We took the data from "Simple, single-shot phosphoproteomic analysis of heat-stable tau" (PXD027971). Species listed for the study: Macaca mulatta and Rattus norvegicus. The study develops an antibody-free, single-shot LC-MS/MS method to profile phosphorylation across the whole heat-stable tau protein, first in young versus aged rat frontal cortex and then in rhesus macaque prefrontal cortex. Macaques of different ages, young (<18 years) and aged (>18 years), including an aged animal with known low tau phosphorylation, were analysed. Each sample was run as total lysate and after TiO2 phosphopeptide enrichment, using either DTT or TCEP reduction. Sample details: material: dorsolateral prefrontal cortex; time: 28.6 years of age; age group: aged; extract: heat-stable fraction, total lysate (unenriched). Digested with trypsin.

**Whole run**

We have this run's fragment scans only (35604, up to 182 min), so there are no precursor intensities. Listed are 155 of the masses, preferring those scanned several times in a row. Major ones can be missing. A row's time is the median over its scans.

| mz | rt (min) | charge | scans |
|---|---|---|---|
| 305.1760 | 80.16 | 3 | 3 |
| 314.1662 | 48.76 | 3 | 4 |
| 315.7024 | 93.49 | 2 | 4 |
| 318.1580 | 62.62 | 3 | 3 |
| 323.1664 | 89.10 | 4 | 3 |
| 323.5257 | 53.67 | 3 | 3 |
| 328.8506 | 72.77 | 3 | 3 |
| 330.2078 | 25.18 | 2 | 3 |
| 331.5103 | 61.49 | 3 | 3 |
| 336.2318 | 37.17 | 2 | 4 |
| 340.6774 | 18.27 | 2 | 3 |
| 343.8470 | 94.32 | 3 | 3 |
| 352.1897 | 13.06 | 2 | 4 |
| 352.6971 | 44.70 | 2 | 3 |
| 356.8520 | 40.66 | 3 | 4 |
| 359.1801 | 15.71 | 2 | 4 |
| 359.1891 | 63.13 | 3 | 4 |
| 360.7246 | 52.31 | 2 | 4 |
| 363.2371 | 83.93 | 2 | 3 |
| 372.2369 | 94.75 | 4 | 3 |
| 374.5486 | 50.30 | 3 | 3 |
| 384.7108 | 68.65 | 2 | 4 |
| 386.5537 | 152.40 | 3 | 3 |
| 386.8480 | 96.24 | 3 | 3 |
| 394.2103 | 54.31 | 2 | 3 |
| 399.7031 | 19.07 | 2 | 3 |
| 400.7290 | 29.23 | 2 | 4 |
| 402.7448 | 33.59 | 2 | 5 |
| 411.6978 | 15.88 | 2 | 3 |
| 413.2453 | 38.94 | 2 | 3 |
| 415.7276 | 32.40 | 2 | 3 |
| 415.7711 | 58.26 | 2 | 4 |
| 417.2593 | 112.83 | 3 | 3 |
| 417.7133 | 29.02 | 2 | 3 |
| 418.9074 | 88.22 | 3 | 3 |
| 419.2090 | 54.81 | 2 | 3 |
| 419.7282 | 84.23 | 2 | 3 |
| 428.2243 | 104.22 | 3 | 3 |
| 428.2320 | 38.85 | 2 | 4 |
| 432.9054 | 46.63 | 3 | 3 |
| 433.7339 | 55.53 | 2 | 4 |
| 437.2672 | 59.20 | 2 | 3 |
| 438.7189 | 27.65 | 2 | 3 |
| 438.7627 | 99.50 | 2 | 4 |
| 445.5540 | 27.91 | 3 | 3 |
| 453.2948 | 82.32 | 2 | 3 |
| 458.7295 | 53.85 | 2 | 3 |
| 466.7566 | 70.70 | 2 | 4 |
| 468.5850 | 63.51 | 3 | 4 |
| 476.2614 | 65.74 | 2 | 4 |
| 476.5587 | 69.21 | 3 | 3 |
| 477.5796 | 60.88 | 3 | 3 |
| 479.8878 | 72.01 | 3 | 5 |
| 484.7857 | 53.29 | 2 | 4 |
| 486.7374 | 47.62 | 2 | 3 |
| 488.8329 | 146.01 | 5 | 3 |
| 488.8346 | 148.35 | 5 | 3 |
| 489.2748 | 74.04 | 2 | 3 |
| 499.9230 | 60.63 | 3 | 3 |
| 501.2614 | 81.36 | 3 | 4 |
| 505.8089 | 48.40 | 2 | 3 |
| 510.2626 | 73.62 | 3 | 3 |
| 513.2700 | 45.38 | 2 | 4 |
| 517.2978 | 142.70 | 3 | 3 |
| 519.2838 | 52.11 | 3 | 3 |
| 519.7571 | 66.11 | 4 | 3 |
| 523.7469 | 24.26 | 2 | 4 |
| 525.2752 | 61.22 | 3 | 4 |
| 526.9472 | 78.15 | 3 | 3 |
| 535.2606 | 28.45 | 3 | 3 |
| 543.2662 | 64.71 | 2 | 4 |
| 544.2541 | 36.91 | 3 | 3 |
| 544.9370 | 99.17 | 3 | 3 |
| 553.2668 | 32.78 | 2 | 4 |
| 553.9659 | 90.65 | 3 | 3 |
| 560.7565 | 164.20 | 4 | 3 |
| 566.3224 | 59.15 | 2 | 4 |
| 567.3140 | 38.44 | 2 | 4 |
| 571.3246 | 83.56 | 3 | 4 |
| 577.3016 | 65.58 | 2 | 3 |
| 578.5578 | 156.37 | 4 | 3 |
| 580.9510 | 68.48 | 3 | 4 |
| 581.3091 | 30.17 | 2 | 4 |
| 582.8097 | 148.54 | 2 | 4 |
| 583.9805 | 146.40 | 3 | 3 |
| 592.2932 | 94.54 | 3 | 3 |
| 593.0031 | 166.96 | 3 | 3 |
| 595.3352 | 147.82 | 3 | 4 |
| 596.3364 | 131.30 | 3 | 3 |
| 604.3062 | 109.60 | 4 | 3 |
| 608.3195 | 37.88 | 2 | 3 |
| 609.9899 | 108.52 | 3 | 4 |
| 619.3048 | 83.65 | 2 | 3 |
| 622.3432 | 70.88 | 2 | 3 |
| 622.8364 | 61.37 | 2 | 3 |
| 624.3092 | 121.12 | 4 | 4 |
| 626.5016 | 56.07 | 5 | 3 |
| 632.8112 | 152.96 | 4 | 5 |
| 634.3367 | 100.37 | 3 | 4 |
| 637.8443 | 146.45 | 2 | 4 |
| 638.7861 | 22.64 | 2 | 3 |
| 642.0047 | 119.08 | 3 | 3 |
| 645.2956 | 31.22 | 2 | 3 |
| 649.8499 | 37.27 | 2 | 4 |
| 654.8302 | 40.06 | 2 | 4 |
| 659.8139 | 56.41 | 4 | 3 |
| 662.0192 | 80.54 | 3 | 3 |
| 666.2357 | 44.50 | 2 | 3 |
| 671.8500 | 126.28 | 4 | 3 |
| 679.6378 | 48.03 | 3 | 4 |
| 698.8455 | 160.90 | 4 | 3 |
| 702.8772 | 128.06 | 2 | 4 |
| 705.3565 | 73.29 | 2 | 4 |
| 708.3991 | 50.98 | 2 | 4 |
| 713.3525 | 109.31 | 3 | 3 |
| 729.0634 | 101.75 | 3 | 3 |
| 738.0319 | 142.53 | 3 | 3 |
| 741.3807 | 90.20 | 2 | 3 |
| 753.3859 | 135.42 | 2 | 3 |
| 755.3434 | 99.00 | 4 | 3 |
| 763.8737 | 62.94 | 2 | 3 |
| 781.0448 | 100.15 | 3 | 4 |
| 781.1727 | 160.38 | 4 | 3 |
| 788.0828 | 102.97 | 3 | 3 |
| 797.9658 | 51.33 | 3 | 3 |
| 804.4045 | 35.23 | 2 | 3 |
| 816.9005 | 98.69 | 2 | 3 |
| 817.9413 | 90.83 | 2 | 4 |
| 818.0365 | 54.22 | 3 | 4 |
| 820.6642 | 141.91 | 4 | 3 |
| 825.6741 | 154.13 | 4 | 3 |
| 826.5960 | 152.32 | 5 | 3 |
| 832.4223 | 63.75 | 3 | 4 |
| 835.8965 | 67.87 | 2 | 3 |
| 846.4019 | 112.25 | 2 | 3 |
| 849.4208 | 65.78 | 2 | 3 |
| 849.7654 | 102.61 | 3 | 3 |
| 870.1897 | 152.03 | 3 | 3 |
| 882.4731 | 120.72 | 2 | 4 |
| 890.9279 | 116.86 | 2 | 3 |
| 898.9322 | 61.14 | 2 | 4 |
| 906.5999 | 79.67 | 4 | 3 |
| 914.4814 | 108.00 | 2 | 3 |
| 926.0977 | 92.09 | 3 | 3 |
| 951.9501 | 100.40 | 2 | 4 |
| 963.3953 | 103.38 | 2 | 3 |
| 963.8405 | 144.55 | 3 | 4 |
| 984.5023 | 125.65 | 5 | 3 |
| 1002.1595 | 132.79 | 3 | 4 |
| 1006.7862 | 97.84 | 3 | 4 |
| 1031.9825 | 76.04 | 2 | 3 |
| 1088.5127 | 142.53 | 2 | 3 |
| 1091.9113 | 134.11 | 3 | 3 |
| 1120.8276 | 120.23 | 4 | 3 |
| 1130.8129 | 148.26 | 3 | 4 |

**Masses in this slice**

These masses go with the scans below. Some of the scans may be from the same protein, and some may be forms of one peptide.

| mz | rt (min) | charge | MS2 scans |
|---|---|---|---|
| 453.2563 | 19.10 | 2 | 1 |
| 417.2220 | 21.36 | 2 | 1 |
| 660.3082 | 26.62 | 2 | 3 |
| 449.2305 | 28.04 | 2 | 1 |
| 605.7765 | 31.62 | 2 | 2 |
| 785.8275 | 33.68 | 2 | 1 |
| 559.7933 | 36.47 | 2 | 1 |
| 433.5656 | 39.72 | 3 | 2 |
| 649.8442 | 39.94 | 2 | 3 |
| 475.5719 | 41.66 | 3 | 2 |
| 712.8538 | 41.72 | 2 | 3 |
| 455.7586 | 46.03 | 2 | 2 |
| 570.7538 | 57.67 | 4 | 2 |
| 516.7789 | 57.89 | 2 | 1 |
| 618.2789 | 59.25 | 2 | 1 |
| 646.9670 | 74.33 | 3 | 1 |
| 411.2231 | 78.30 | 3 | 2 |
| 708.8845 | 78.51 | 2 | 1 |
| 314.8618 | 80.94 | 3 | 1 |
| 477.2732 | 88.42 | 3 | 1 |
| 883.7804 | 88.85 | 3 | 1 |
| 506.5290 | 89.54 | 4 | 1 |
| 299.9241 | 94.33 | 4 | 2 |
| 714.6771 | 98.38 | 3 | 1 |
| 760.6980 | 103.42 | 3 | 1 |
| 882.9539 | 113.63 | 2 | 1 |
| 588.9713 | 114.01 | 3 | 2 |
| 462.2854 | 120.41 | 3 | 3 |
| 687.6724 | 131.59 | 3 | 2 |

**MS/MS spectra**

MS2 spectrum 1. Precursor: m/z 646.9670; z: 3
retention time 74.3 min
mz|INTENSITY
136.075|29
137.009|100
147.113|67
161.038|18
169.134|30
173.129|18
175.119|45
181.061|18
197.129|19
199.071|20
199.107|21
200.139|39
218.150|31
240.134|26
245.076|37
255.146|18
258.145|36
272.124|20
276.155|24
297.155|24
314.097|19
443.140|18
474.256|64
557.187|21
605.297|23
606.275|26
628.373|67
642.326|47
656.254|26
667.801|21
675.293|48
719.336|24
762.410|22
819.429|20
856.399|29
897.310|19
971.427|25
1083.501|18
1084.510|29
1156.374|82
Labelled peaks: y1+ +K (147.11), y2+ +E (276.16), y4+ +PT (474.26), y5+ +M (605.30), y6+ +N (719.34), y7+ +H (856.40), y8+ +D (971.43), y9+ +L (1084.51), y11++ +AK (642.33), b2+ +[-17.0265]-QS (199.07), b3+ +D (314.10), b4+ +E (443.14), b5+ +N (557.19), b6+ +V (656.25), b10+ (1083.50), b12++ +HN (667.80), y2-H2O+ (258.15), b2-H2O+ (181.06), internal PT (199.11), internal AK (200.14), internal DE (245.08)
Best match: [-17.0265]-QSDENVAKLDHNMPTEK
ID confidence: confident, 99%
Protein: BTB/POZ domain-containing protein 8 (C1H1orf146, A0A5F8A6B3)

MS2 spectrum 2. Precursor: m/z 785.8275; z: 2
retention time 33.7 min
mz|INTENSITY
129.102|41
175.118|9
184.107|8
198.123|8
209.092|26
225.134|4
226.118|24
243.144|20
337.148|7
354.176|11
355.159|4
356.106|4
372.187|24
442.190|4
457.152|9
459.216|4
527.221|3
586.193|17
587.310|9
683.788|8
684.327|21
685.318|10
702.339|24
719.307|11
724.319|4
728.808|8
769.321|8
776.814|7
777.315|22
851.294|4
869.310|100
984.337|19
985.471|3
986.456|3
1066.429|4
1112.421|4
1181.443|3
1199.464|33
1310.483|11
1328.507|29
Labelled peaks: y3+ +E[+21.9819]AD (356.11), y4+ +T (457.15), y5+ +E (586.19), y8+ +PAD (869.31), y9+ +D (984.34), y10+ +K (1112.42), y11+ +S (1199.46), y12+ +E (1328.51), y13++ +K (728.81), b2+ +NK (243.14), b3+ +E (372.19), b4+ +S (459.22), b5+ +K (587.31), b6+ +D (702.34), b12++ (683.79), b13++ +A (719.31), y8-H2O+ (851.29), y11-H2O+ (1181.44), y12-H2O+ (1310.48), b2-H2O+ (225.13), b2-NH3+ (226.12), b3-H2O+ (354.18), b3-NH3+ (355.16), b4-NH3+ (442.19), b6-H2O+ (684.33), b6-NH3+ (685.32), p-H2O++ (776.81), p-NH3++ (777.32)
Best match: NKESKDPADETEAD with a sodium ion in place of a proton (+21.982 Da); the site is not settled
ID confidence: probable, 90%
Protein: Stathmin (EGK_00403, G7MHQ3)

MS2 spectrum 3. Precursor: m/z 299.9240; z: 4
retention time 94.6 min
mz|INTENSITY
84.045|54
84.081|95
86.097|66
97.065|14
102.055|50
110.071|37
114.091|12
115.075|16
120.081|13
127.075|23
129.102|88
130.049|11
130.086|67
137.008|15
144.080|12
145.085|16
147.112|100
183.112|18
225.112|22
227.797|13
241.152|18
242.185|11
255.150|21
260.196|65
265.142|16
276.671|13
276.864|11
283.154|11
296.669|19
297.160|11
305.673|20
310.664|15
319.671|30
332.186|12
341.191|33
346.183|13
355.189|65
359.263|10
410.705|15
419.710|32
Labelled peaks: y1+ +K (147.11), y2+ +L (260.20), y3+ +V (359.26), b4++ (255.15), b5++ +E (319.67), b6++ +A (355.19), b7++ +E (419.71), y1-H2O+ (129.10), y1-NH3+ (130.09), y2-H2O+ (242.19), b5-H2O++ (310.66), b6-H2O++ (346.18), b7-H2O++ (410.71), imm E-H2O (84.05), imm K-NH3 (84.08), imm L/I (86.10), imm E (102.06), imm H (110.07)
Best match: RKSHEAEVLK
ID confidence: confident, 99%
Protein: Stathmin (EGK_00403, G7MHQ3)

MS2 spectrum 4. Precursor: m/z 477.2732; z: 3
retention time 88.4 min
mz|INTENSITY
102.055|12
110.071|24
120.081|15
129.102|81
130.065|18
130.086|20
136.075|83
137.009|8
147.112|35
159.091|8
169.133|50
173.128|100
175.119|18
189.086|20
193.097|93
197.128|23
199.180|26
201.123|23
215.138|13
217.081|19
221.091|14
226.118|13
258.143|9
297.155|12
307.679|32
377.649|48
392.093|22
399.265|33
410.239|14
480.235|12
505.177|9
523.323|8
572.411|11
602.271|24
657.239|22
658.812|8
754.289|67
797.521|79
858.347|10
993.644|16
Labelled peaks: y1+ +K (147.11), y5+ (572.41), y7+ +PQ (797.52), y7++ (399.27), y9+ +PV (993.64), b2+ +GY (221.09), y1-H2O+ (129.10), y1-NH3+ (130.09), a2+ (193.10), internal PQA (297.16), internal PQAI (410.24), internal PQAIL (523.32), imm E (102.06), imm Y (136.08)
Best match: GYSEPVPQAILKK
ID confidence: probable, 90%
Protein: BTB/POZ domain-containing protein 8 (C1H1orf146, A0A5F8A6B3)

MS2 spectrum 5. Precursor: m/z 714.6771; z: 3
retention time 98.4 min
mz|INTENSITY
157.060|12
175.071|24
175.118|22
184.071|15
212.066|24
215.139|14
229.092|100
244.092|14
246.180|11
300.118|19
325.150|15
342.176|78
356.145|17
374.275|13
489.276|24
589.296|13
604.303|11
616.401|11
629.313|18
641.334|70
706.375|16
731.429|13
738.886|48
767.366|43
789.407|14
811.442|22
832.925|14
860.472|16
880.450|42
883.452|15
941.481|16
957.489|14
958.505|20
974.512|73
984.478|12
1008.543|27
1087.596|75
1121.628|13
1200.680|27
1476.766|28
Labelled peaks: y1+ +R (175.12), y4+ +SNL (489.28), y5+ +D (604.30), y6+ +Y (767.37), y7+ +I (880.45), y8+ +K (1008.54), y9+ +L (1121.63), y12+ +PEE (1476.77), y12++ (738.89), y13++ +T (789.41), y14++ +S (832.93), y15++ +T (883.45), y17++ +SD (984.48), b2+ +SS (175.07), b2-H2O+ (157.06), b3-H2O+ (244.09), internal PEE (356.15)
Best match: SSSDTSTPEELKIYDSNLR
ID confidence: confident, 99%
Protein: BTB/POZ domain-containing protein 8 (C1H1orf146, A0A5F8A6B3)
Likely interfering peptide: NNLLNEDLEKVK (2+, m/z 714.89): b2+ (229.09), y2+ (246.18), b3+ (342.18), y3+ (374.28), y5+ (616.40), y6+ (731.43), y7+ (860.47), y8+ (974.51), y9+ (1087.60), y10+ (1200.68)

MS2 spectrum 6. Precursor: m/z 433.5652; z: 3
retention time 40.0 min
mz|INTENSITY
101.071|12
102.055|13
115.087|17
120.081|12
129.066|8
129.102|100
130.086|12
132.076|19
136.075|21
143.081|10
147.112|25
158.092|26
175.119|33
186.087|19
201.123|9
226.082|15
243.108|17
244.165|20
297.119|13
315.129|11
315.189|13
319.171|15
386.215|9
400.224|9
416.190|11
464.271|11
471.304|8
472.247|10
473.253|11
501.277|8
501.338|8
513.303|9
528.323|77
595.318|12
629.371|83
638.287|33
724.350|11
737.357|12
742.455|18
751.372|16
Labelled peaks: y1+ +K (147.11), y2+ +P (244.17), y4+ +AR (471.30), y5+ +G (528.32), y6+ +T (629.37), y6++ (315.19), y7+ +I (742.46), y9++ +GQ (464.27), b2+ +NQ (243.11), y1-H2O+ (129.10), y1-NH3+ (130.09), b2-NH3+ (226.08), internal QEG-H2O (297.12), internal QEG (315.13), internal TGAR (386.22), imm Q (101.07), imm E (102.06)
Best match: NQEGQITGARPK
ID confidence: confident, 99%
Protein: BTB/POZ domain-containing protein 8 (C1H1orf146, A0A5F8A6B3)

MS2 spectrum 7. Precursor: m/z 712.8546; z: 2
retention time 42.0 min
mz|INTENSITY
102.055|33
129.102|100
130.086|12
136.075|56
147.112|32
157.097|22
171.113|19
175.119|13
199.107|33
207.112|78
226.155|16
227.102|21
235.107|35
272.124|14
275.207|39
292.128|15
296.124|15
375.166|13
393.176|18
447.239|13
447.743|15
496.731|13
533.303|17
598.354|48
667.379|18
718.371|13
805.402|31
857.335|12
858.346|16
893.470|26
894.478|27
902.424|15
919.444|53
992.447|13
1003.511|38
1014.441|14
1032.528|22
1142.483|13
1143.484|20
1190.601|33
Labelled peaks: y1+ +K (147.11), y2+ +K (275.21), y6+ (718.37), y7+ +S (805.40), y8+ +N (919.44), y9+ +L (1032.53), y11+ +GT (1190.60), b2+ +AY (235.11), b3+ +G (292.13), b4+ +T (393.18), y1-H2O+ (129.10), y1-NH3+ (130.09), y8-NH3+ (902.42), b4-H2O+ (375.17), a2+ (207.11), imm E (102.06), imm Y (136.08)
Best match: AYGTLNSAQEDKK
ID confidence: confident, 99%
Protein: BTB/POZ domain-containing protein 8 (C1H1orf146, A0A5F8A6B3)

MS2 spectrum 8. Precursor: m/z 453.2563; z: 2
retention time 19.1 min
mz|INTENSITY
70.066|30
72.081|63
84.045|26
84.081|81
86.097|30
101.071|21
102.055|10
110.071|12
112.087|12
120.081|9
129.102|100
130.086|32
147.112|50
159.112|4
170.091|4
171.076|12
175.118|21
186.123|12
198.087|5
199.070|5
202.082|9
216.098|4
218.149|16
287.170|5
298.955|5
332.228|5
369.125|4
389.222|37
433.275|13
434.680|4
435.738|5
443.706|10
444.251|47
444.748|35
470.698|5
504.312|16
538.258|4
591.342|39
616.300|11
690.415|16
Labelled peaks: y1+ +K (147.11), y3+ +GK (332.23), y4+ +T (433.28), y5+ +A (504.31), y6+ +S (591.34), y7+ +V (690.42), y8++ +S (389.22), b2+ +QS (216.10), y1-H2O+ (129.10), y1-NH3+ (130.09), b2-H2O+ (198.09), b2-NH3+ (199.07), a1+ (101.07), a3+ (287.17), p-H2O++ (444.25), internal GK (186.12), imm V (72.08), imm Q-NH3 (84.05), imm K-NH3 (84.08)
Best match: QSVSATGKK
ID confidence: confident, 99%
Protein: BTB/POZ domain-containing protein 8 (C1H1orf146, A0A5F8A6B3)

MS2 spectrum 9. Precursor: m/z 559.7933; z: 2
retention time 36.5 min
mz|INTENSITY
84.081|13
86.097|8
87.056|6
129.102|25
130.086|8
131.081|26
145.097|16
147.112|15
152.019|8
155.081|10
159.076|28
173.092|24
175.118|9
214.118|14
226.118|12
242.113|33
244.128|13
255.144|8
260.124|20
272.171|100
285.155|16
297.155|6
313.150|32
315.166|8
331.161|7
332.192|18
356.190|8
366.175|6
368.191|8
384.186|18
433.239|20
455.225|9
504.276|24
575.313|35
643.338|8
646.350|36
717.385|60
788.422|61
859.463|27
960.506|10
Labelled peaks: y1+ +K (147.11), y3+ +GQ (332.19), y4+ +T (433.24), y5+ +A (504.28), y6+ +A (575.31), y7+ +A (646.35), y8+ +A (717.39), y9+ +A (788.42), y10+ +A (859.46), y11+ +T (960.51), b2+ +SA (159.08), b3+ +T (260.12), b4+ +A (331.16), y1-H2O+ (129.10), y1-NH3+ (130.09), y3-NH3+ (315.17), b3-H2O+ (242.11), b4-H2O+ (313.15), b5-H2O+ (384.19), b6-H2O+ (455.23), a2+ (131.08), internal AT-CO (145.10), internal AT-H2O (155.08), internal AT (173.09), internal AAA (214.12), internal ATA-H2O (226.12), internal ATA (244.13), internal AAAA (285.16), imm K-NH3 (84.08)
Best match: SATAAAAAATGQK
ID confidence: confident, 99%
Protein: BTB/POZ domain-containing protein 8 (C1H1orf146, A0A5F8A6B3)

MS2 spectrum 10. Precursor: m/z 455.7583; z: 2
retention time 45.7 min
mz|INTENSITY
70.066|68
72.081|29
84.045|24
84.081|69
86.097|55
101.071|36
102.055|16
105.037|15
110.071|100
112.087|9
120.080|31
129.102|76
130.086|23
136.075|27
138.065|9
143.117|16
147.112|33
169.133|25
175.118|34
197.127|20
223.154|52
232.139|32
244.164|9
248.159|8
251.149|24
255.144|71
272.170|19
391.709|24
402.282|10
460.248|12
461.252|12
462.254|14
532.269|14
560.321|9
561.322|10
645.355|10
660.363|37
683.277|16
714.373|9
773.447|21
Labelled peaks: y1+ +K (147.11), y3+ +VR (402.28), y5+ +EE (660.36), y6+ +I (773.45), b2+ +HI (251.15), y1-H2O+ (129.10), y1-NH3+ (130.09), a2+ (223.15), imm V (72.08), imm E-H2O (84.05), imm K-NH3 (84.08), imm L/I (86.10), imm E (102.06), imm H (110.07), imm R-NH3 (112.09)
Best match: HIEEVRK
ID confidence: confident, 98%
Protein: Stathmin (EGK_00403, G7MHQ3)

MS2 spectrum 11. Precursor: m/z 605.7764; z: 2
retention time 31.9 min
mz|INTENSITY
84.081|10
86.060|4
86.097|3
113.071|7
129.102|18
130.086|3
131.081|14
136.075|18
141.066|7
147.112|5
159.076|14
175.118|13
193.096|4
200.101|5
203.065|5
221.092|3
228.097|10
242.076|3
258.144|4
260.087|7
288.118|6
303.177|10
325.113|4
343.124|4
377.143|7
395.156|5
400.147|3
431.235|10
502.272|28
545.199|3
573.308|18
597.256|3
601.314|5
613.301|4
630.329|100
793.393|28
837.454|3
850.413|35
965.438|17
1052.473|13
Labelled peaks: y1+ +R (175.12), y2+ +Q (303.18), y3+ +Q (431.24), y4+ +A (502.27), y5+ +A (573.31), y6+ +G (630.33), y7+ +Y (793.39), y8+ +G (850.41), y9+ +N[+0.9840] (965.44), y10+ +S (1052.47), b2+ +GT (159.08), y6-NH3+ (613.30), b2-H2O+ (141.07), b3-H2O+ (228.10), b4-H2O+ (343.12), b5-H2O+ (400.15), a2+ (131.08), p-NH3++ (597.26), internal GY-CO (193.10), internal AQ (200.10), internal SN[+0.9840] (203.07), internal GY (221.09), internal SN[+0.9840]G-H2O (242.08), internal SN[+0.9840]G (260.09), imm Y (136.08)
Best match: GTSN[+0.9840]GYGAAQQR
ID confidence: confident, 99%
Protein: BTB/POZ domain-containing protein 8 (C1H1orf146, A0A5F8A6B3)

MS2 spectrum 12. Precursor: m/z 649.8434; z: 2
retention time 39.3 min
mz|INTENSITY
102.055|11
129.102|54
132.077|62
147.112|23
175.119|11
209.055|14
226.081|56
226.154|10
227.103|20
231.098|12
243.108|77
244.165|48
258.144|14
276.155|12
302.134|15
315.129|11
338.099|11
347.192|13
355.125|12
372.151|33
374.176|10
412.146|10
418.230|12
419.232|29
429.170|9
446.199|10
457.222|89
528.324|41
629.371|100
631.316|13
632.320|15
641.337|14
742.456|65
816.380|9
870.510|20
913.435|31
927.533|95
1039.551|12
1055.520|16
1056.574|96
Same neutral mass as scan 6, at another charge. Recurring here: scan 6's b2+, y1+, y2+, y5+, y6+ and y7+.
Labelled peaks: y1+ +K (147.11), y2+ +P (244.17), y5+ +GAR (528.32), y6+ +T (629.37), y7+ +I (742.46), y8+ +Q (870.51), y9+ +G (927.53), y10+ +E (1056.57), b2+ +NQ (243.11), b3+ +E (372.15), b4+ +G (429.17), b10+ (1055.52), y1-H2O+ (129.10), y2-H2O+ (226.15), y10-NH3+ (1039.55), b2-NH3+ (226.08), b3-NH3+ (355.13), b4-NH3+ (412.15), internal QEG (315.13), imm E (102.06)
Best match: NQEGQITGARPK
ID confidence: confident, 99%
Protein: BTB/POZ domain-containing protein 8 (C1H1orf146, A0A5F8A6B3)

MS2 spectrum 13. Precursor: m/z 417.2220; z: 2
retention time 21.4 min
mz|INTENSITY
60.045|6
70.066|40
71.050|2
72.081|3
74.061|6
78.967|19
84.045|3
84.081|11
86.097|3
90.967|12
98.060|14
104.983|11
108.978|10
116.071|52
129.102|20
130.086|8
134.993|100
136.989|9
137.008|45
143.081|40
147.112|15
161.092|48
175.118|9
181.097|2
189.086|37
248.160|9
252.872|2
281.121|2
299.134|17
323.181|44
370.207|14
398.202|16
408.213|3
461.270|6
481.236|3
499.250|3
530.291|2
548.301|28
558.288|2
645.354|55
Labelled peaks: y1+ +K (147.11), y2+ +T (248.16), y4+ +NV (461.27), y5+ +S (548.30), y6+ +P (645.35), y6++ (323.18), b2+ +ST (189.09), y1-H2O+ (129.10), y1-NH3+ (130.09), y5-H2O+ (530.29), a1+ (60.05), a2+ (161.09), p-H2O++ (408.21), internal PSN-H2O (281.12), internal PSN (299.13), internal PSNV (398.20), internal PSNVT (499.25), imm P (70.07), imm V (72.08), imm T (74.06), imm K-NH3 (84.08)
Best match: STPSNVTK
ID confidence: confident, 99%
Protein: BTB/POZ domain-containing protein 8 (C1H1orf146, A0A5F8A6B3)

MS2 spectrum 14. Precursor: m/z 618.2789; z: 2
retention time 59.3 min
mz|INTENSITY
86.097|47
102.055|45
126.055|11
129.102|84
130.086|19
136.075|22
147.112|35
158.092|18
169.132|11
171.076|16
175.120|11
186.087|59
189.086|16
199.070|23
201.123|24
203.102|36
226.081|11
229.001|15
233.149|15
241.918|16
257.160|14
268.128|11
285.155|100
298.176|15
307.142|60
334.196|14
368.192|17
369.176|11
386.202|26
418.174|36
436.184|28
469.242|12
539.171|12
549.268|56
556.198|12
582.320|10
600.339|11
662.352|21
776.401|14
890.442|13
Labelled peaks: y1+ +K (147.11), y2+ +C[+57.0215] (307.14), y3+ +E (436.18), y4+ +L (549.27), y5+ +I (662.35), y6+ +N (776.40), y7+ +N (890.44), y1-H2O+ (129.10), y1-NH3+ (130.09), y3-H2O+ (418.17), b2-H2O+ (199.07), b5-H2O+ (556.20), a1+ (102.06), a2+ (189.09), imm L/I (86.10)
Best match: ESENNILEC[+57.0215]K
ID confidence: probable, 90%
Protein: BTB/POZ domain-containing protein 8 (C1H1orf146, A0A5F8A6B3)

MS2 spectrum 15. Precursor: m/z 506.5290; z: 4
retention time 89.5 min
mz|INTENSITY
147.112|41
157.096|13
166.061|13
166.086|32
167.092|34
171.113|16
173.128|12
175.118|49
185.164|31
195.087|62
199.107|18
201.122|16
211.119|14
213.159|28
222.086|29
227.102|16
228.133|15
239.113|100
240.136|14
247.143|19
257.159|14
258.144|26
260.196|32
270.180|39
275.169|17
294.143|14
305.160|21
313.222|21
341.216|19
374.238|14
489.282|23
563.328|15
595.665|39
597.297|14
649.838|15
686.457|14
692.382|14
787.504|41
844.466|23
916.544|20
Labelled peaks: y1+ +K (147.11), y2+ +Q (275.17), y3+ +V (374.24), y15++ (844.47), y16+++ +P (595.67), b2+ +TH (239.11), y2-H2O+ (257.16), y2-NH3+ (258.14), a2+ (211.12), internal IVQ (341.22)
Best match: THPSSQRPLKSETSIVQK
ID confidence: probable, 90%
Protein: BTB/POZ domain-containing protein 8 (C1H1orf146, A0A5F8A6B3)

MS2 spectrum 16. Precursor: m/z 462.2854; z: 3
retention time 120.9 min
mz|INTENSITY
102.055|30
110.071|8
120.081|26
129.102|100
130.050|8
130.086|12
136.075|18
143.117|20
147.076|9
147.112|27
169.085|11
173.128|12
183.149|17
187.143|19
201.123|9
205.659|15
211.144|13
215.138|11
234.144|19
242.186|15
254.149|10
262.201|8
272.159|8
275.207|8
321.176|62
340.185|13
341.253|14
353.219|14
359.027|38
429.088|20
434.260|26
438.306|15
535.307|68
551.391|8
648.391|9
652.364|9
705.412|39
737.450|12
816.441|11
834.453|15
Labelled peaks: y1+ +K (147.11), y2+ +S (234.14), y3+ +S (321.18), y4+ +I (434.26), y5+ +T (535.31), y6+ +L (648.39), y7+ +G (705.41), y8+ +E (834.45), b2+ +LK (242.19), b3+ +V (341.25), b4+ +P (438.31), b5+ +L (551.39), b7+ +EG (737.45), y1-H2O+ (129.10), y1-NH3+ (130.09), y8-H2O+ (816.44), b4-NH3++ (211.14), internal IS-CO (173.13), internal LT-CO (187.14), internal IS (201.12), internal LT (215.14), internal GLT-H2O (254.15), internal GLT (272.16), internal PLE (340.19), imm E (102.06)
Best match: LKVPLEGLTISSK
ID confidence: confident, 99%
Protein: BTB/POZ domain-containing protein 8 (C1H1orf146, A0A5F8A6B3)

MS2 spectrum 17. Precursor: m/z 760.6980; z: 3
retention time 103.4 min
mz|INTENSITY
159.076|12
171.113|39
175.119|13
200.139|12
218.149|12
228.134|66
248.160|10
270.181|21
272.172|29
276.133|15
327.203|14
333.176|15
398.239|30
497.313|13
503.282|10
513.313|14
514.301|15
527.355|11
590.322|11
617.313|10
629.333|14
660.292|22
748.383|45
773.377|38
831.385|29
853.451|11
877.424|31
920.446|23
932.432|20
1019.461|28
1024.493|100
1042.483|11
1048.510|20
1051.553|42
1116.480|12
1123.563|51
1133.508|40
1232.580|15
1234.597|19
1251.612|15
Labelled peaks: y1+ +R (175.12), y2+ +P (272.17), y4+ +EI (514.30), y5+ +D (629.33), y7+ +SD (831.39), y8+ +T (932.43), y9+ +S (1019.46), y10+ +N (1133.51), y11+ +V (1232.58), b6+ (660.29), b7+ +L (773.38), b8+ +F (920.45), b9+ +Q (1048.51), y10-NH3+ (1116.48)
Best match: KQSSNDLFQVNSTSDDEIPR
ID confidence: confident, 99%
Protein: BTB/POZ domain-containing protein 8 (C1H1orf146, A0A5F8A6B3)
Likely interfering peptide: AVVQVFEGTSGIDAK (2+, m/z 760.90): b2+ (171.11), y2+ (218.15), b3+ (270.18), y3+ (333.18), b4+ (398.24), y5+ (503.28), y8+ (748.38), y9+ (877.42), y10+ (1024.49), y11+ (1123.56)

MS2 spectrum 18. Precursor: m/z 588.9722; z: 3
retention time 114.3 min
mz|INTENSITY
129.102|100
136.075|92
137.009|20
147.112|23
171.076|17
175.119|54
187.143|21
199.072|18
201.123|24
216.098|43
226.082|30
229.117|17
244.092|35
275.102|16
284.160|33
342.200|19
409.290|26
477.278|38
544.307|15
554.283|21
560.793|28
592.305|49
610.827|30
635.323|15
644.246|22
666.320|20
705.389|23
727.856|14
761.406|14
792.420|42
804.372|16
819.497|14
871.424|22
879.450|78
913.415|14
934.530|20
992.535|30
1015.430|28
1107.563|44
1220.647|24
Labelled peaks: y1+ +K (147.11), y4+ +SSR (477.28), y5+ +D (592.31), y6+ +I (705.39), y7+ +S (792.42), y8+ +S (879.45), y9+ +L (992.54), y10+ +D (1107.56), y10++ (554.28), y11+ +L (1220.65), y11++ (610.83), y14++ +STL (761.41), b2+ +NE (244.09), y1-H2O+ (129.10), b2-H2O+ (226.08), a2+ (216.10), internal LS (201.12), internal LD (229.12), internal LLD (342.20)
Best match: NESTLLDLSSIDSSRK
ID confidence: confident, 99%
Protein: BTB/POZ domain-containing protein 8 (C1H1orf146, A0A5F8A6B3)

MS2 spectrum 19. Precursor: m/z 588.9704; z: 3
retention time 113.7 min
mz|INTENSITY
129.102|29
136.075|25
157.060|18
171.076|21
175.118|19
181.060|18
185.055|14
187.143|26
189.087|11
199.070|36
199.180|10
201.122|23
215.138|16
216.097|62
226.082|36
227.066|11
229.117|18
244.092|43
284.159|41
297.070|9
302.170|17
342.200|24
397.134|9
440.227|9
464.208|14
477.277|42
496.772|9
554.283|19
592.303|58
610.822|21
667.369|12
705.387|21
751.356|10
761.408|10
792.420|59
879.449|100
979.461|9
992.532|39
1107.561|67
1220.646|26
Same precursor as scan 18. Recurring here: that scan's y7+, y8+, y9+, y10+, y10++, y11+, y11++ and y14++.
Labelled peaks: y4+ (477.28), y5+ +D (592.30), y6+ +I (705.39), y7+ +S (792.42), y8+ +S (879.45), y8++ (440.23), y9+ +L (992.53), y9++ (496.77), y10+ +D (1107.56), y10++ (554.28), y11+ +L (1220.65), y11++ (610.82), y12++ +L (667.37), y14++ +ST (761.41), b2+ +NE (244.09), y1-H2O+ (129.10), b2-H2O+ (226.08), b2-NH3+ (227.07), a2+ (216.10), internal ST-H2O (171.08), internal TL-CO (187.14), internal ST (189.09), internal LS (201.12), internal TL (215.14), internal LD (229.12), internal STL-H2O (284.16), internal STL (302.17), internal LLD (342.20)
Best match: NESTLLDLSSIDSSRK
ID confidence: confident, 99%
Protein: BTB/POZ domain-containing protein 8 (C1H1orf146, A0A5F8A6B3)

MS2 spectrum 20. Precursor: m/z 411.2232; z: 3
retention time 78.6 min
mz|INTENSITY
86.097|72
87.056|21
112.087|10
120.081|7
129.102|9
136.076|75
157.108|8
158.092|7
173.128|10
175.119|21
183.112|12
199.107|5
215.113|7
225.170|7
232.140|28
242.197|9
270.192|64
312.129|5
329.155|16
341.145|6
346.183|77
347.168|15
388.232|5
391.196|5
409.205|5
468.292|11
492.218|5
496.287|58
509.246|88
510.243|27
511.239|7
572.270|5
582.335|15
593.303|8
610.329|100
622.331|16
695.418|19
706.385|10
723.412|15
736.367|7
Labelled peaks: y1+ +R (175.12), y2+ +G (232.14), y3+ +N (346.18), y4+ +Y (509.25), y5+ +L (622.33), y6+ +N (736.37), b2+ +RL (270.19), b4+ +PE (496.29), b5+ +N (610.33), b6+ +L (723.41), y1-H2O+ (157.11), y1-NH3+ (158.09), y2-NH3+ (215.11), y3-NH3+ (329.16), y4-NH3+ (492.22), b5-NH3+ (593.30), b6-NH3+ (706.39), a2+ (242.20), a4+ (468.29), a5+ (582.34), a6+ (695.42), internal PEN (341.15), internal NLY (391.20), imm L/I (86.10), imm N (87.06), imm R-NH3 (112.09), imm Y (136.08)
Best match: RLPENLYNGR
ID confidence: confident, 99%
Protein: Cytochrome b-c1 complex subunit 7 (EGK_19143, G7MZT3)

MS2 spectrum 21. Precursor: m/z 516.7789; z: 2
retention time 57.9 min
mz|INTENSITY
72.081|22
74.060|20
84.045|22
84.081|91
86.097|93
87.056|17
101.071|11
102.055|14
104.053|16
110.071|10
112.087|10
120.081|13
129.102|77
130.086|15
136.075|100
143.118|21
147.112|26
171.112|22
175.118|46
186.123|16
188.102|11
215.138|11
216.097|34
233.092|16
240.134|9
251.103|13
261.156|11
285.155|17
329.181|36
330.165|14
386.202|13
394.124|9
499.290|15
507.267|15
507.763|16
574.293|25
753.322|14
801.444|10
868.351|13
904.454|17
Labelled peaks: y1+ +K (147.11), y2+ +N (261.16), y8+ (801.44), y9+ +C (904.45), b7++ (330.17), y1-H2O+ (129.10), y1-NH3+ (130.09), imm K-NH3 (84.08), imm L/I (86.10), imm N (87.06)
Best match: KCAADLGLNK
ID confidence: probable, 85%
Not ruled out: another sequence or form, unlikely, 15%
Protein: Histidine triad nucleotide-binding protein 1 (HINT1, F6R248)

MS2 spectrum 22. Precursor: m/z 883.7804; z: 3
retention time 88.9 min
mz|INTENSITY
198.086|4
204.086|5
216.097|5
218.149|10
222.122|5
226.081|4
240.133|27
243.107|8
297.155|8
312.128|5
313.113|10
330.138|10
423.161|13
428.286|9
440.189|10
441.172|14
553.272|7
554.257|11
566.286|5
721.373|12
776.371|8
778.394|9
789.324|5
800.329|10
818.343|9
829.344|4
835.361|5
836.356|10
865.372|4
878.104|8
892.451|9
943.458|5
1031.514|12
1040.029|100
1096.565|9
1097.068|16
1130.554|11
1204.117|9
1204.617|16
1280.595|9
Labelled peaks: y12++ (721.37), y13++ +N (778.39), y18++ (1040.03), y19++ +L (1096.57), y21++ +SQ (1204.12), b2+ +QN (243.11), b3+ +S (330.14), y18-NH3++ (1031.51), b2-NH3+ (226.08), b3-H2O+ (312.13), b3-NH3+ (313.11), b4-H2O+ (440.19), b4-NH3+ (441.17), b5-H2O+ (553.27), b5-NH3+ (554.26), p-NH3+++ (878.10), internal SQ-H2O (198.09), internal SQ (216.10), internal PAQ (297.16), y19++ iso1 (1097.07), y21++ iso1 (1204.62)
Best match: QNSQLPAQVQNGPSQEELEIQRR
ID confidence: probable, 90%
Protein: Protein enabled homolog (ENAH, A0A5F8A383)

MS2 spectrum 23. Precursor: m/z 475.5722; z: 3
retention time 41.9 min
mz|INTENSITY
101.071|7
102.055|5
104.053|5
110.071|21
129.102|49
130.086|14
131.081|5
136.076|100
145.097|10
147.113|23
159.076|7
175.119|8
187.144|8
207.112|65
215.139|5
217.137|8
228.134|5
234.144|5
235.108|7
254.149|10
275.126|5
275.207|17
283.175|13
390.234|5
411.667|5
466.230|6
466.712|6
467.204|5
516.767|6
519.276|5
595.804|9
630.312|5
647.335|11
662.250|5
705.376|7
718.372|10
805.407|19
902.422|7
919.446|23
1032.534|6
Same neutral mass as scan 7, in a different charge state and at about the same time. The peaks in common include that scan's b2+, y1+, y2+, y6+, y7+, y8+ and y9+.
Labelled peaks: y1+ +K (147.11), y2+ +K (275.21), y3+ +D (390.23), y4+ +E (519.28), y5+ +Q (647.34), y6+ +A (718.37), y7+ +S (805.41), y8+ +N (919.45), y9+ +L (1032.53), y9++ (516.77), y11++ +GT (595.80), b2+ +AY (235.11), y1-H2O+ (129.10), y1-NH3+ (130.09), y5-NH3+ (630.31), y8-NH3+ (902.42), a2+ (207.11), internal GT-CO (131.08), internal GT (159.08), internal TL-CO (187.14), internal TL (215.14), internal LN (228.13), imm Q (101.07), imm E (102.06), imm Y (136.08)
Best match: AYGTLNSAQEDKK
ID confidence: confident, 99%
Protein: BTB/POZ domain-containing protein 8 (C1H1orf146, A0A5F8A6B3)

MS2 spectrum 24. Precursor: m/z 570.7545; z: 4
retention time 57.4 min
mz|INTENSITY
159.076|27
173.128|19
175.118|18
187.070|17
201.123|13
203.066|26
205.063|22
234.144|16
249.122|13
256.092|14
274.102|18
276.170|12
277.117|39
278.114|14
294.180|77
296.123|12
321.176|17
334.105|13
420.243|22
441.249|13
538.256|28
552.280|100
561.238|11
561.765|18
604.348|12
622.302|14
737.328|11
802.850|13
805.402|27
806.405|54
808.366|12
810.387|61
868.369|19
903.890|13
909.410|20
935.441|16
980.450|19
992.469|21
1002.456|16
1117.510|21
Labelled peaks: y2+ +SK (234.14), y3+ +S (321.18), y4+ +V (420.24), y6+ +SD (622.30), y7+ +D (737.33), y8+ +A (808.37), y9+ +T (909.41), y10+ +A (980.45), y11+ +H (1117.51), y15++ (802.85), y16++ +M (868.37), y17++ +A (903.89), b2+ +LS (201.12), a2+ (173.13), internal SDA-H2O (256.09), internal SDA (274.10)
Best match: LSDASAMDEDKHATADSDVSSK
ID confidence: confident, 99%
Protein: BTB/POZ domain-containing protein 8 (C1H1orf146, A0A5F8A6B3)

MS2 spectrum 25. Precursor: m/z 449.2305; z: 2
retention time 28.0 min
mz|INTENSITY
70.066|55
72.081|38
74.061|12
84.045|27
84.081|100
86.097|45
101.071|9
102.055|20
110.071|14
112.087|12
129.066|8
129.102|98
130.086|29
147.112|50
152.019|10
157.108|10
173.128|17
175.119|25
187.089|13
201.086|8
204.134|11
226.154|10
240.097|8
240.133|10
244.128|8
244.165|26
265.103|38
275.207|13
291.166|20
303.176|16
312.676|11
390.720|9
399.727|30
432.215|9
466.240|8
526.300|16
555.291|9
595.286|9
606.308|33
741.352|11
Labelled peaks: y1+ +R (175.12), y2+ +Q (303.18), y3+ +E (432.22), y6+ +PPD (741.35), b4+ (466.24), b5+ +E (595.29), y1-H2O+ (157.11), imm P (70.07), imm E-H2O (84.05), imm Q (101.07), imm E (102.06), imm R-NH3 (112.09)
Best match: RPPDEQR
ID confidence: probable, 90%
Protein: Elongin-B (F6XRN0)

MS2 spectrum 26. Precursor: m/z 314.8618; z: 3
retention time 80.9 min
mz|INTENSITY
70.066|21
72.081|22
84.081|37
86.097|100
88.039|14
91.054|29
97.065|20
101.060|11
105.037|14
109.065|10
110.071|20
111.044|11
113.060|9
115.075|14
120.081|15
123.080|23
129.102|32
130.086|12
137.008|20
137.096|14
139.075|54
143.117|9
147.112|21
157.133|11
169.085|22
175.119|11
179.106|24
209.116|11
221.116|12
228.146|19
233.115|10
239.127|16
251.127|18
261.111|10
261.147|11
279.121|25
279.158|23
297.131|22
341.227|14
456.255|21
Labelled peaks: y1+ +K (147.11), b2+ +RA (228.15), b3+ +L (341.23), b4+ +D (456.26), y1-H2O+ (129.10), y1-NH3+ (130.09), imm K-NH3 (84.08), imm L/I (86.10), imm D (88.04)
Best match: RALDLNLK
ID confidence: probable, 95%
Protein: Cytochrome b-c1 complex subunit 7 (EGK_19143, G7MZT3)

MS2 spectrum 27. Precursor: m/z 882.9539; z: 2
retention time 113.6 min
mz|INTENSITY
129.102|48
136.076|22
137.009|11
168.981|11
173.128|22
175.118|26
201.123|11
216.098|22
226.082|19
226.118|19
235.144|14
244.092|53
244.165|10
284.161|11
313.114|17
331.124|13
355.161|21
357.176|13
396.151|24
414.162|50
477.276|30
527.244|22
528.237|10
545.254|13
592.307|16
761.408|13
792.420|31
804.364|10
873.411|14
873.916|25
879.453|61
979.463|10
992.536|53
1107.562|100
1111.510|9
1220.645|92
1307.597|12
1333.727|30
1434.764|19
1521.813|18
Same neutral mass as scan 18, at another charge. The peaks in common include scan 18's y4+, y5+, y7+, y8+, y9+, y10+, y11+ and y14++.
Labelled peaks: y4+ (477.28), y5+ +D (592.31), y7+ +SI (792.42), y8+ +S (879.45), y9+ +L (992.54), y10+ +D (1107.56), y11+ +L (1220.65), y12+ +L (1333.73), y13+ +T (1434.76), y14+ +S (1521.81), y14++ (761.41), b2+ +NE (244.09), b3+ +S (331.12), b5+ +TL (545.25), y1-H2O+ (129.10), b2-H2O+ (226.08), b3-H2O+ (313.11), b4-H2O+ (414.16), b5-H2O+ (527.24), a2+ (216.10), internal LS-CO (173.13), internal LS (201.12)
Best match: NESTLLDLSSIDSSRK
ID confidence: confident, 99%
Protein: BTB/POZ domain-containing protein 8 (C1H1orf146, A0A5F8A6B3)

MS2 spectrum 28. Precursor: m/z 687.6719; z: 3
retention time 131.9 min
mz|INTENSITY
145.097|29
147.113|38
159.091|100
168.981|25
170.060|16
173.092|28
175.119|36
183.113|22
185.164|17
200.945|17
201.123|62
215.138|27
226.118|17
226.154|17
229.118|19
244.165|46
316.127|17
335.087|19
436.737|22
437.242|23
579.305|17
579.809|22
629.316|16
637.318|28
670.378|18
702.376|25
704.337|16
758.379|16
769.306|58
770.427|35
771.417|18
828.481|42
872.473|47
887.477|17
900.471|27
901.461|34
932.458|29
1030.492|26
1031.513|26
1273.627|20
Labelled peaks: y1+ +K (147.11), y7+ (770.43), y8+ +M (901.46), y9+ +E (1030.49), b2+ +TA (173.09), b7+ (771.42), b8+ +E (900.47), b9+ +M (1031.51), y2-NH3+ (201.12), a2+ (145.10), a8+ (872.47)
Best match: TALDKIEEMEMTNSHLAK
ID confidence: probable, 90%
Protein: Leucine-rich repeat flightless-interacting protein 2 (EGK_11804, A0A8J8XWJ0)

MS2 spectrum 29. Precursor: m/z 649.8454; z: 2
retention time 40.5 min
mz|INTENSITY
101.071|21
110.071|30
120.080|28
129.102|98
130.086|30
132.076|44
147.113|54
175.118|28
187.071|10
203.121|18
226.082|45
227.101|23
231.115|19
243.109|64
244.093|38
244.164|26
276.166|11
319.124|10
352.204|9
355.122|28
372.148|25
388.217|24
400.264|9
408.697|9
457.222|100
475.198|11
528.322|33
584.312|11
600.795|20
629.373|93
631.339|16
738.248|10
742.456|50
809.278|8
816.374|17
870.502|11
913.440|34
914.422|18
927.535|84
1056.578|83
Same neutral mass as scan 6, in a different charge state and at about the same time. The peaks in common include that scan's b2+, y1+, y2+, y5+, y6+ and y7+.
Labelled peaks: y1+ +K (147.11), y2+ +P (244.16), y3+ +R (400.26), y5+ +GA (528.32), y6+ +T (629.37), y7+ +I (742.46), y8+ +Q (870.50), y9+ +G (927.54), y10+ +E (1056.58), b2+ +NQ (243.11), b3+ +E (372.15), y1-H2O+ (129.10), y1-NH3+ (130.09), y11-NH3++ (584.31), b2-NH3+ (226.08), b3-NH3+ (355.12), internal EG (187.07), imm Q (101.07)
Best match: NQEGQITGARPK
ID confidence: confident, 99%
Protein: BTB/POZ domain-containing protein 8 (C1H1orf146, A0A5F8A6B3)

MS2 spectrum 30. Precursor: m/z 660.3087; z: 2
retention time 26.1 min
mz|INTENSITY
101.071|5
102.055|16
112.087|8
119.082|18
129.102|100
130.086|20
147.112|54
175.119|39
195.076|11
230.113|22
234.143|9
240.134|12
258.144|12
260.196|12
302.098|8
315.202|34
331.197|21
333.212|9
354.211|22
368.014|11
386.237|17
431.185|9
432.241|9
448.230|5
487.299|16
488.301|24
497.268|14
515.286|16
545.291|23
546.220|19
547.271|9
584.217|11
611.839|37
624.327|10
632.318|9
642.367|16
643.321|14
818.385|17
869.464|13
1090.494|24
Labelled peaks: y1+ +K (147.11), y3+ +SV (333.21), y5+ +PN[+0.9840] (545.29), y6+ +S (632.32), y8+ +GE (818.39), y11+ +GSQ (1090.49), b2+ +TQ (230.11), y1-H2O+ (129.10), y1-NH3+ (130.09), y3-H2O+ (315.20), imm Q (101.07), imm E (102.06)
Best match: TQGSQGESPN[+0.9840]SVK
ID confidence: confident, 98%
Protein: BTB/POZ domain-containing protein 8 (C1H1orf146, A0A5F8A6B3)

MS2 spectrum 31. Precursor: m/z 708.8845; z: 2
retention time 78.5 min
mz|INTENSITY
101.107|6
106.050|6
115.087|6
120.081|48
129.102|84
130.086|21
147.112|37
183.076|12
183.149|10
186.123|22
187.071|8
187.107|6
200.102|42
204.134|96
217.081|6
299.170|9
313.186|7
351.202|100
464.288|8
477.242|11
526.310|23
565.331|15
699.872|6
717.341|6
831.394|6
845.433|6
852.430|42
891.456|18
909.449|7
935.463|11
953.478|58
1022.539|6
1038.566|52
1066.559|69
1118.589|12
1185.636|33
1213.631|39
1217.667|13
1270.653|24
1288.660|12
Labelled peaks: y1+ +K (147.11), y2+ +G (204.13), y3+ +F (351.20), y4+ +I (464.29), y5+ +T (565.33), y9+ (891.46), y11+ +AR (1118.59), y12+ +V (1217.67), b2+ +AQ (200.10), b3+ +V (299.17), b5+ +AR (526.31), b9+ (852.43), b10+ +T (953.48), b10++ (477.24), b11+ +I (1066.56), b12+ +F (1213.63), b13+ +G (1270.65), y1-H2O+ (129.10), y1-NH3+ (130.09), y2-H2O+ (186.12), y2-NH3+ (187.11), b2-NH3+ (183.08), b10-H2O+ (935.46), a11+ (1038.57), a12+ (1185.64), p-H2O++ (699.87), internal DT (217.08), imm K (101.11), imm F (120.08)
Best match: AQVARPGGDTIFGK
ID confidence: confident, 99%
Protein: Histidine triad nucleotide-binding protein 1 (HINT1, F6R248)

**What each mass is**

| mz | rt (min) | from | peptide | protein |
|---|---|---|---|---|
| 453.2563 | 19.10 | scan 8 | QSVSATGKK | C1H1orf146 |
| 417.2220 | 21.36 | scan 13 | STPSNVTK | C1H1orf146 |
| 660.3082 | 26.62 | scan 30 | TQGSQGESPN[+0.9840]SVK | C1H1orf146 |
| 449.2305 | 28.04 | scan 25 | RPPDEQR | Elongin-B (F6XRN0) |
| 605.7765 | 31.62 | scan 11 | GTSN[+0.9840]GYGAAQQR | C1H1orf146 |
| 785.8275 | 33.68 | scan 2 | NKESKDPADETEAD with a sodium ion in place of a proton (+21.982 Da); the site is not settled | Stathmin (G7MHQ3) |
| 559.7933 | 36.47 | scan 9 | SATAAAAAATGQK | C1H1orf146 |
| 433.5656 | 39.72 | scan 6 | NQEGQITGARPK | C1H1orf146 |
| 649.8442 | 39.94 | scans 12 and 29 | NQEGQITGARPK | C1H1orf146 |
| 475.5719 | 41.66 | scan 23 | AYGTLNSAQEDKK | C1H1orf146 |
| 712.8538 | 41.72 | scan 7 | AYGTLNSAQEDKK | C1H1orf146 |
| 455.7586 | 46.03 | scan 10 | HIEEVRK | Stathmin (G7MHQ3) |
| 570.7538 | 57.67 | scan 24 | LSDASAMDEDKHATADSDVSSK | C1H1orf146 |
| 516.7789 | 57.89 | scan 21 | KCAADLGLNK | HINT1 |
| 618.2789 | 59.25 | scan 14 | ESENNILEC[+57.0215]K | C1H1orf146 |
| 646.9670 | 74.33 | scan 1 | [-17.0265]-QSDENVAKLDHNMPTEK | C1H1orf146 |
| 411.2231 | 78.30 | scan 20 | RLPENLYNGR | Cytochrome b-c1 complex subunit 7 (G7MZT3) |
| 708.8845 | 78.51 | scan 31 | AQVARPGGDTIFGK | HINT1 |
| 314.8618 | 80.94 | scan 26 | RALDLNLK | Cytochrome b-c1 complex subunit 7 (G7MZT3) |
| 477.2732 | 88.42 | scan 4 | GYSEPVPQAILKK | C1H1orf146 |
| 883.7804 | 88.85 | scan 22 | QNSQLPAQVQNGPSQEELEIQRR | ENAH |
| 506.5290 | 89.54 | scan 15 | THPSSQRPLKSETSIVQK | C1H1orf146 |
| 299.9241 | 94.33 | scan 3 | RKSHEAEVLK | Stathmin (G7MHQ3) |
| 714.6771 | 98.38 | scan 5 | SSSDTSTPEELKIYDSNLR | C1H1orf146 |
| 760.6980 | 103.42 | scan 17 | KQSSNDLFQVNSTSDDEIPR | C1H1orf146 |
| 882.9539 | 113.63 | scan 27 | NESTLLDLSSIDSSRK | C1H1orf146 |
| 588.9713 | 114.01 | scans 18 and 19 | NESTLLDLSSIDSSRK | C1H1orf146 |
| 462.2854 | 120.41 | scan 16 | LKVPLEGLTISSK | C1H1orf146 |
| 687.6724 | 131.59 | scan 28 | TALDKIEEMEMTNSHLAK | Leucine-rich repeat flightless-interacting protein 2 (A0A8J8XWJ0) |

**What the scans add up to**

- Scans 1, 4, 5, 6, 7, 8, 9, 11, 12, 13, 14, 15, 16, 17, 18, 19, 23, 24, 27, 29 and 30: 16 peptides of BTB/POZ domain-containing protein 8 (C1H1orf146, A0A5F8A6B3). These scans cover residues 832-844, 854-865, 994-1006, 1008-1019, 1022-1042, 1049-1065, 1121-1138, 1324-1371, 1471-1489, 1496-1515, 1662-1671, 1681-1696 and 1699-1707 of its 1964 residues.
- Scans 2, 3 and 10: 3 peptides of Stathmin (EGK_00403, G7MHQ3). These scans cover residues 60-69 and 128-148 of its 148 residues.
- Scans 20 and 26: 2 peptides of Cytochrome b-c1 complex subunit 7 (EGK_19143, G7MZT3). These scans cover residues 50-59 and 65-72 of its 111 residues.
- Scans 21 and 31: 2 peptides of Histidine triad nucleotide-binding protein 1 (HINT1, F6R248). These scans cover residues 8-21 and 83-92 of its 126 residues.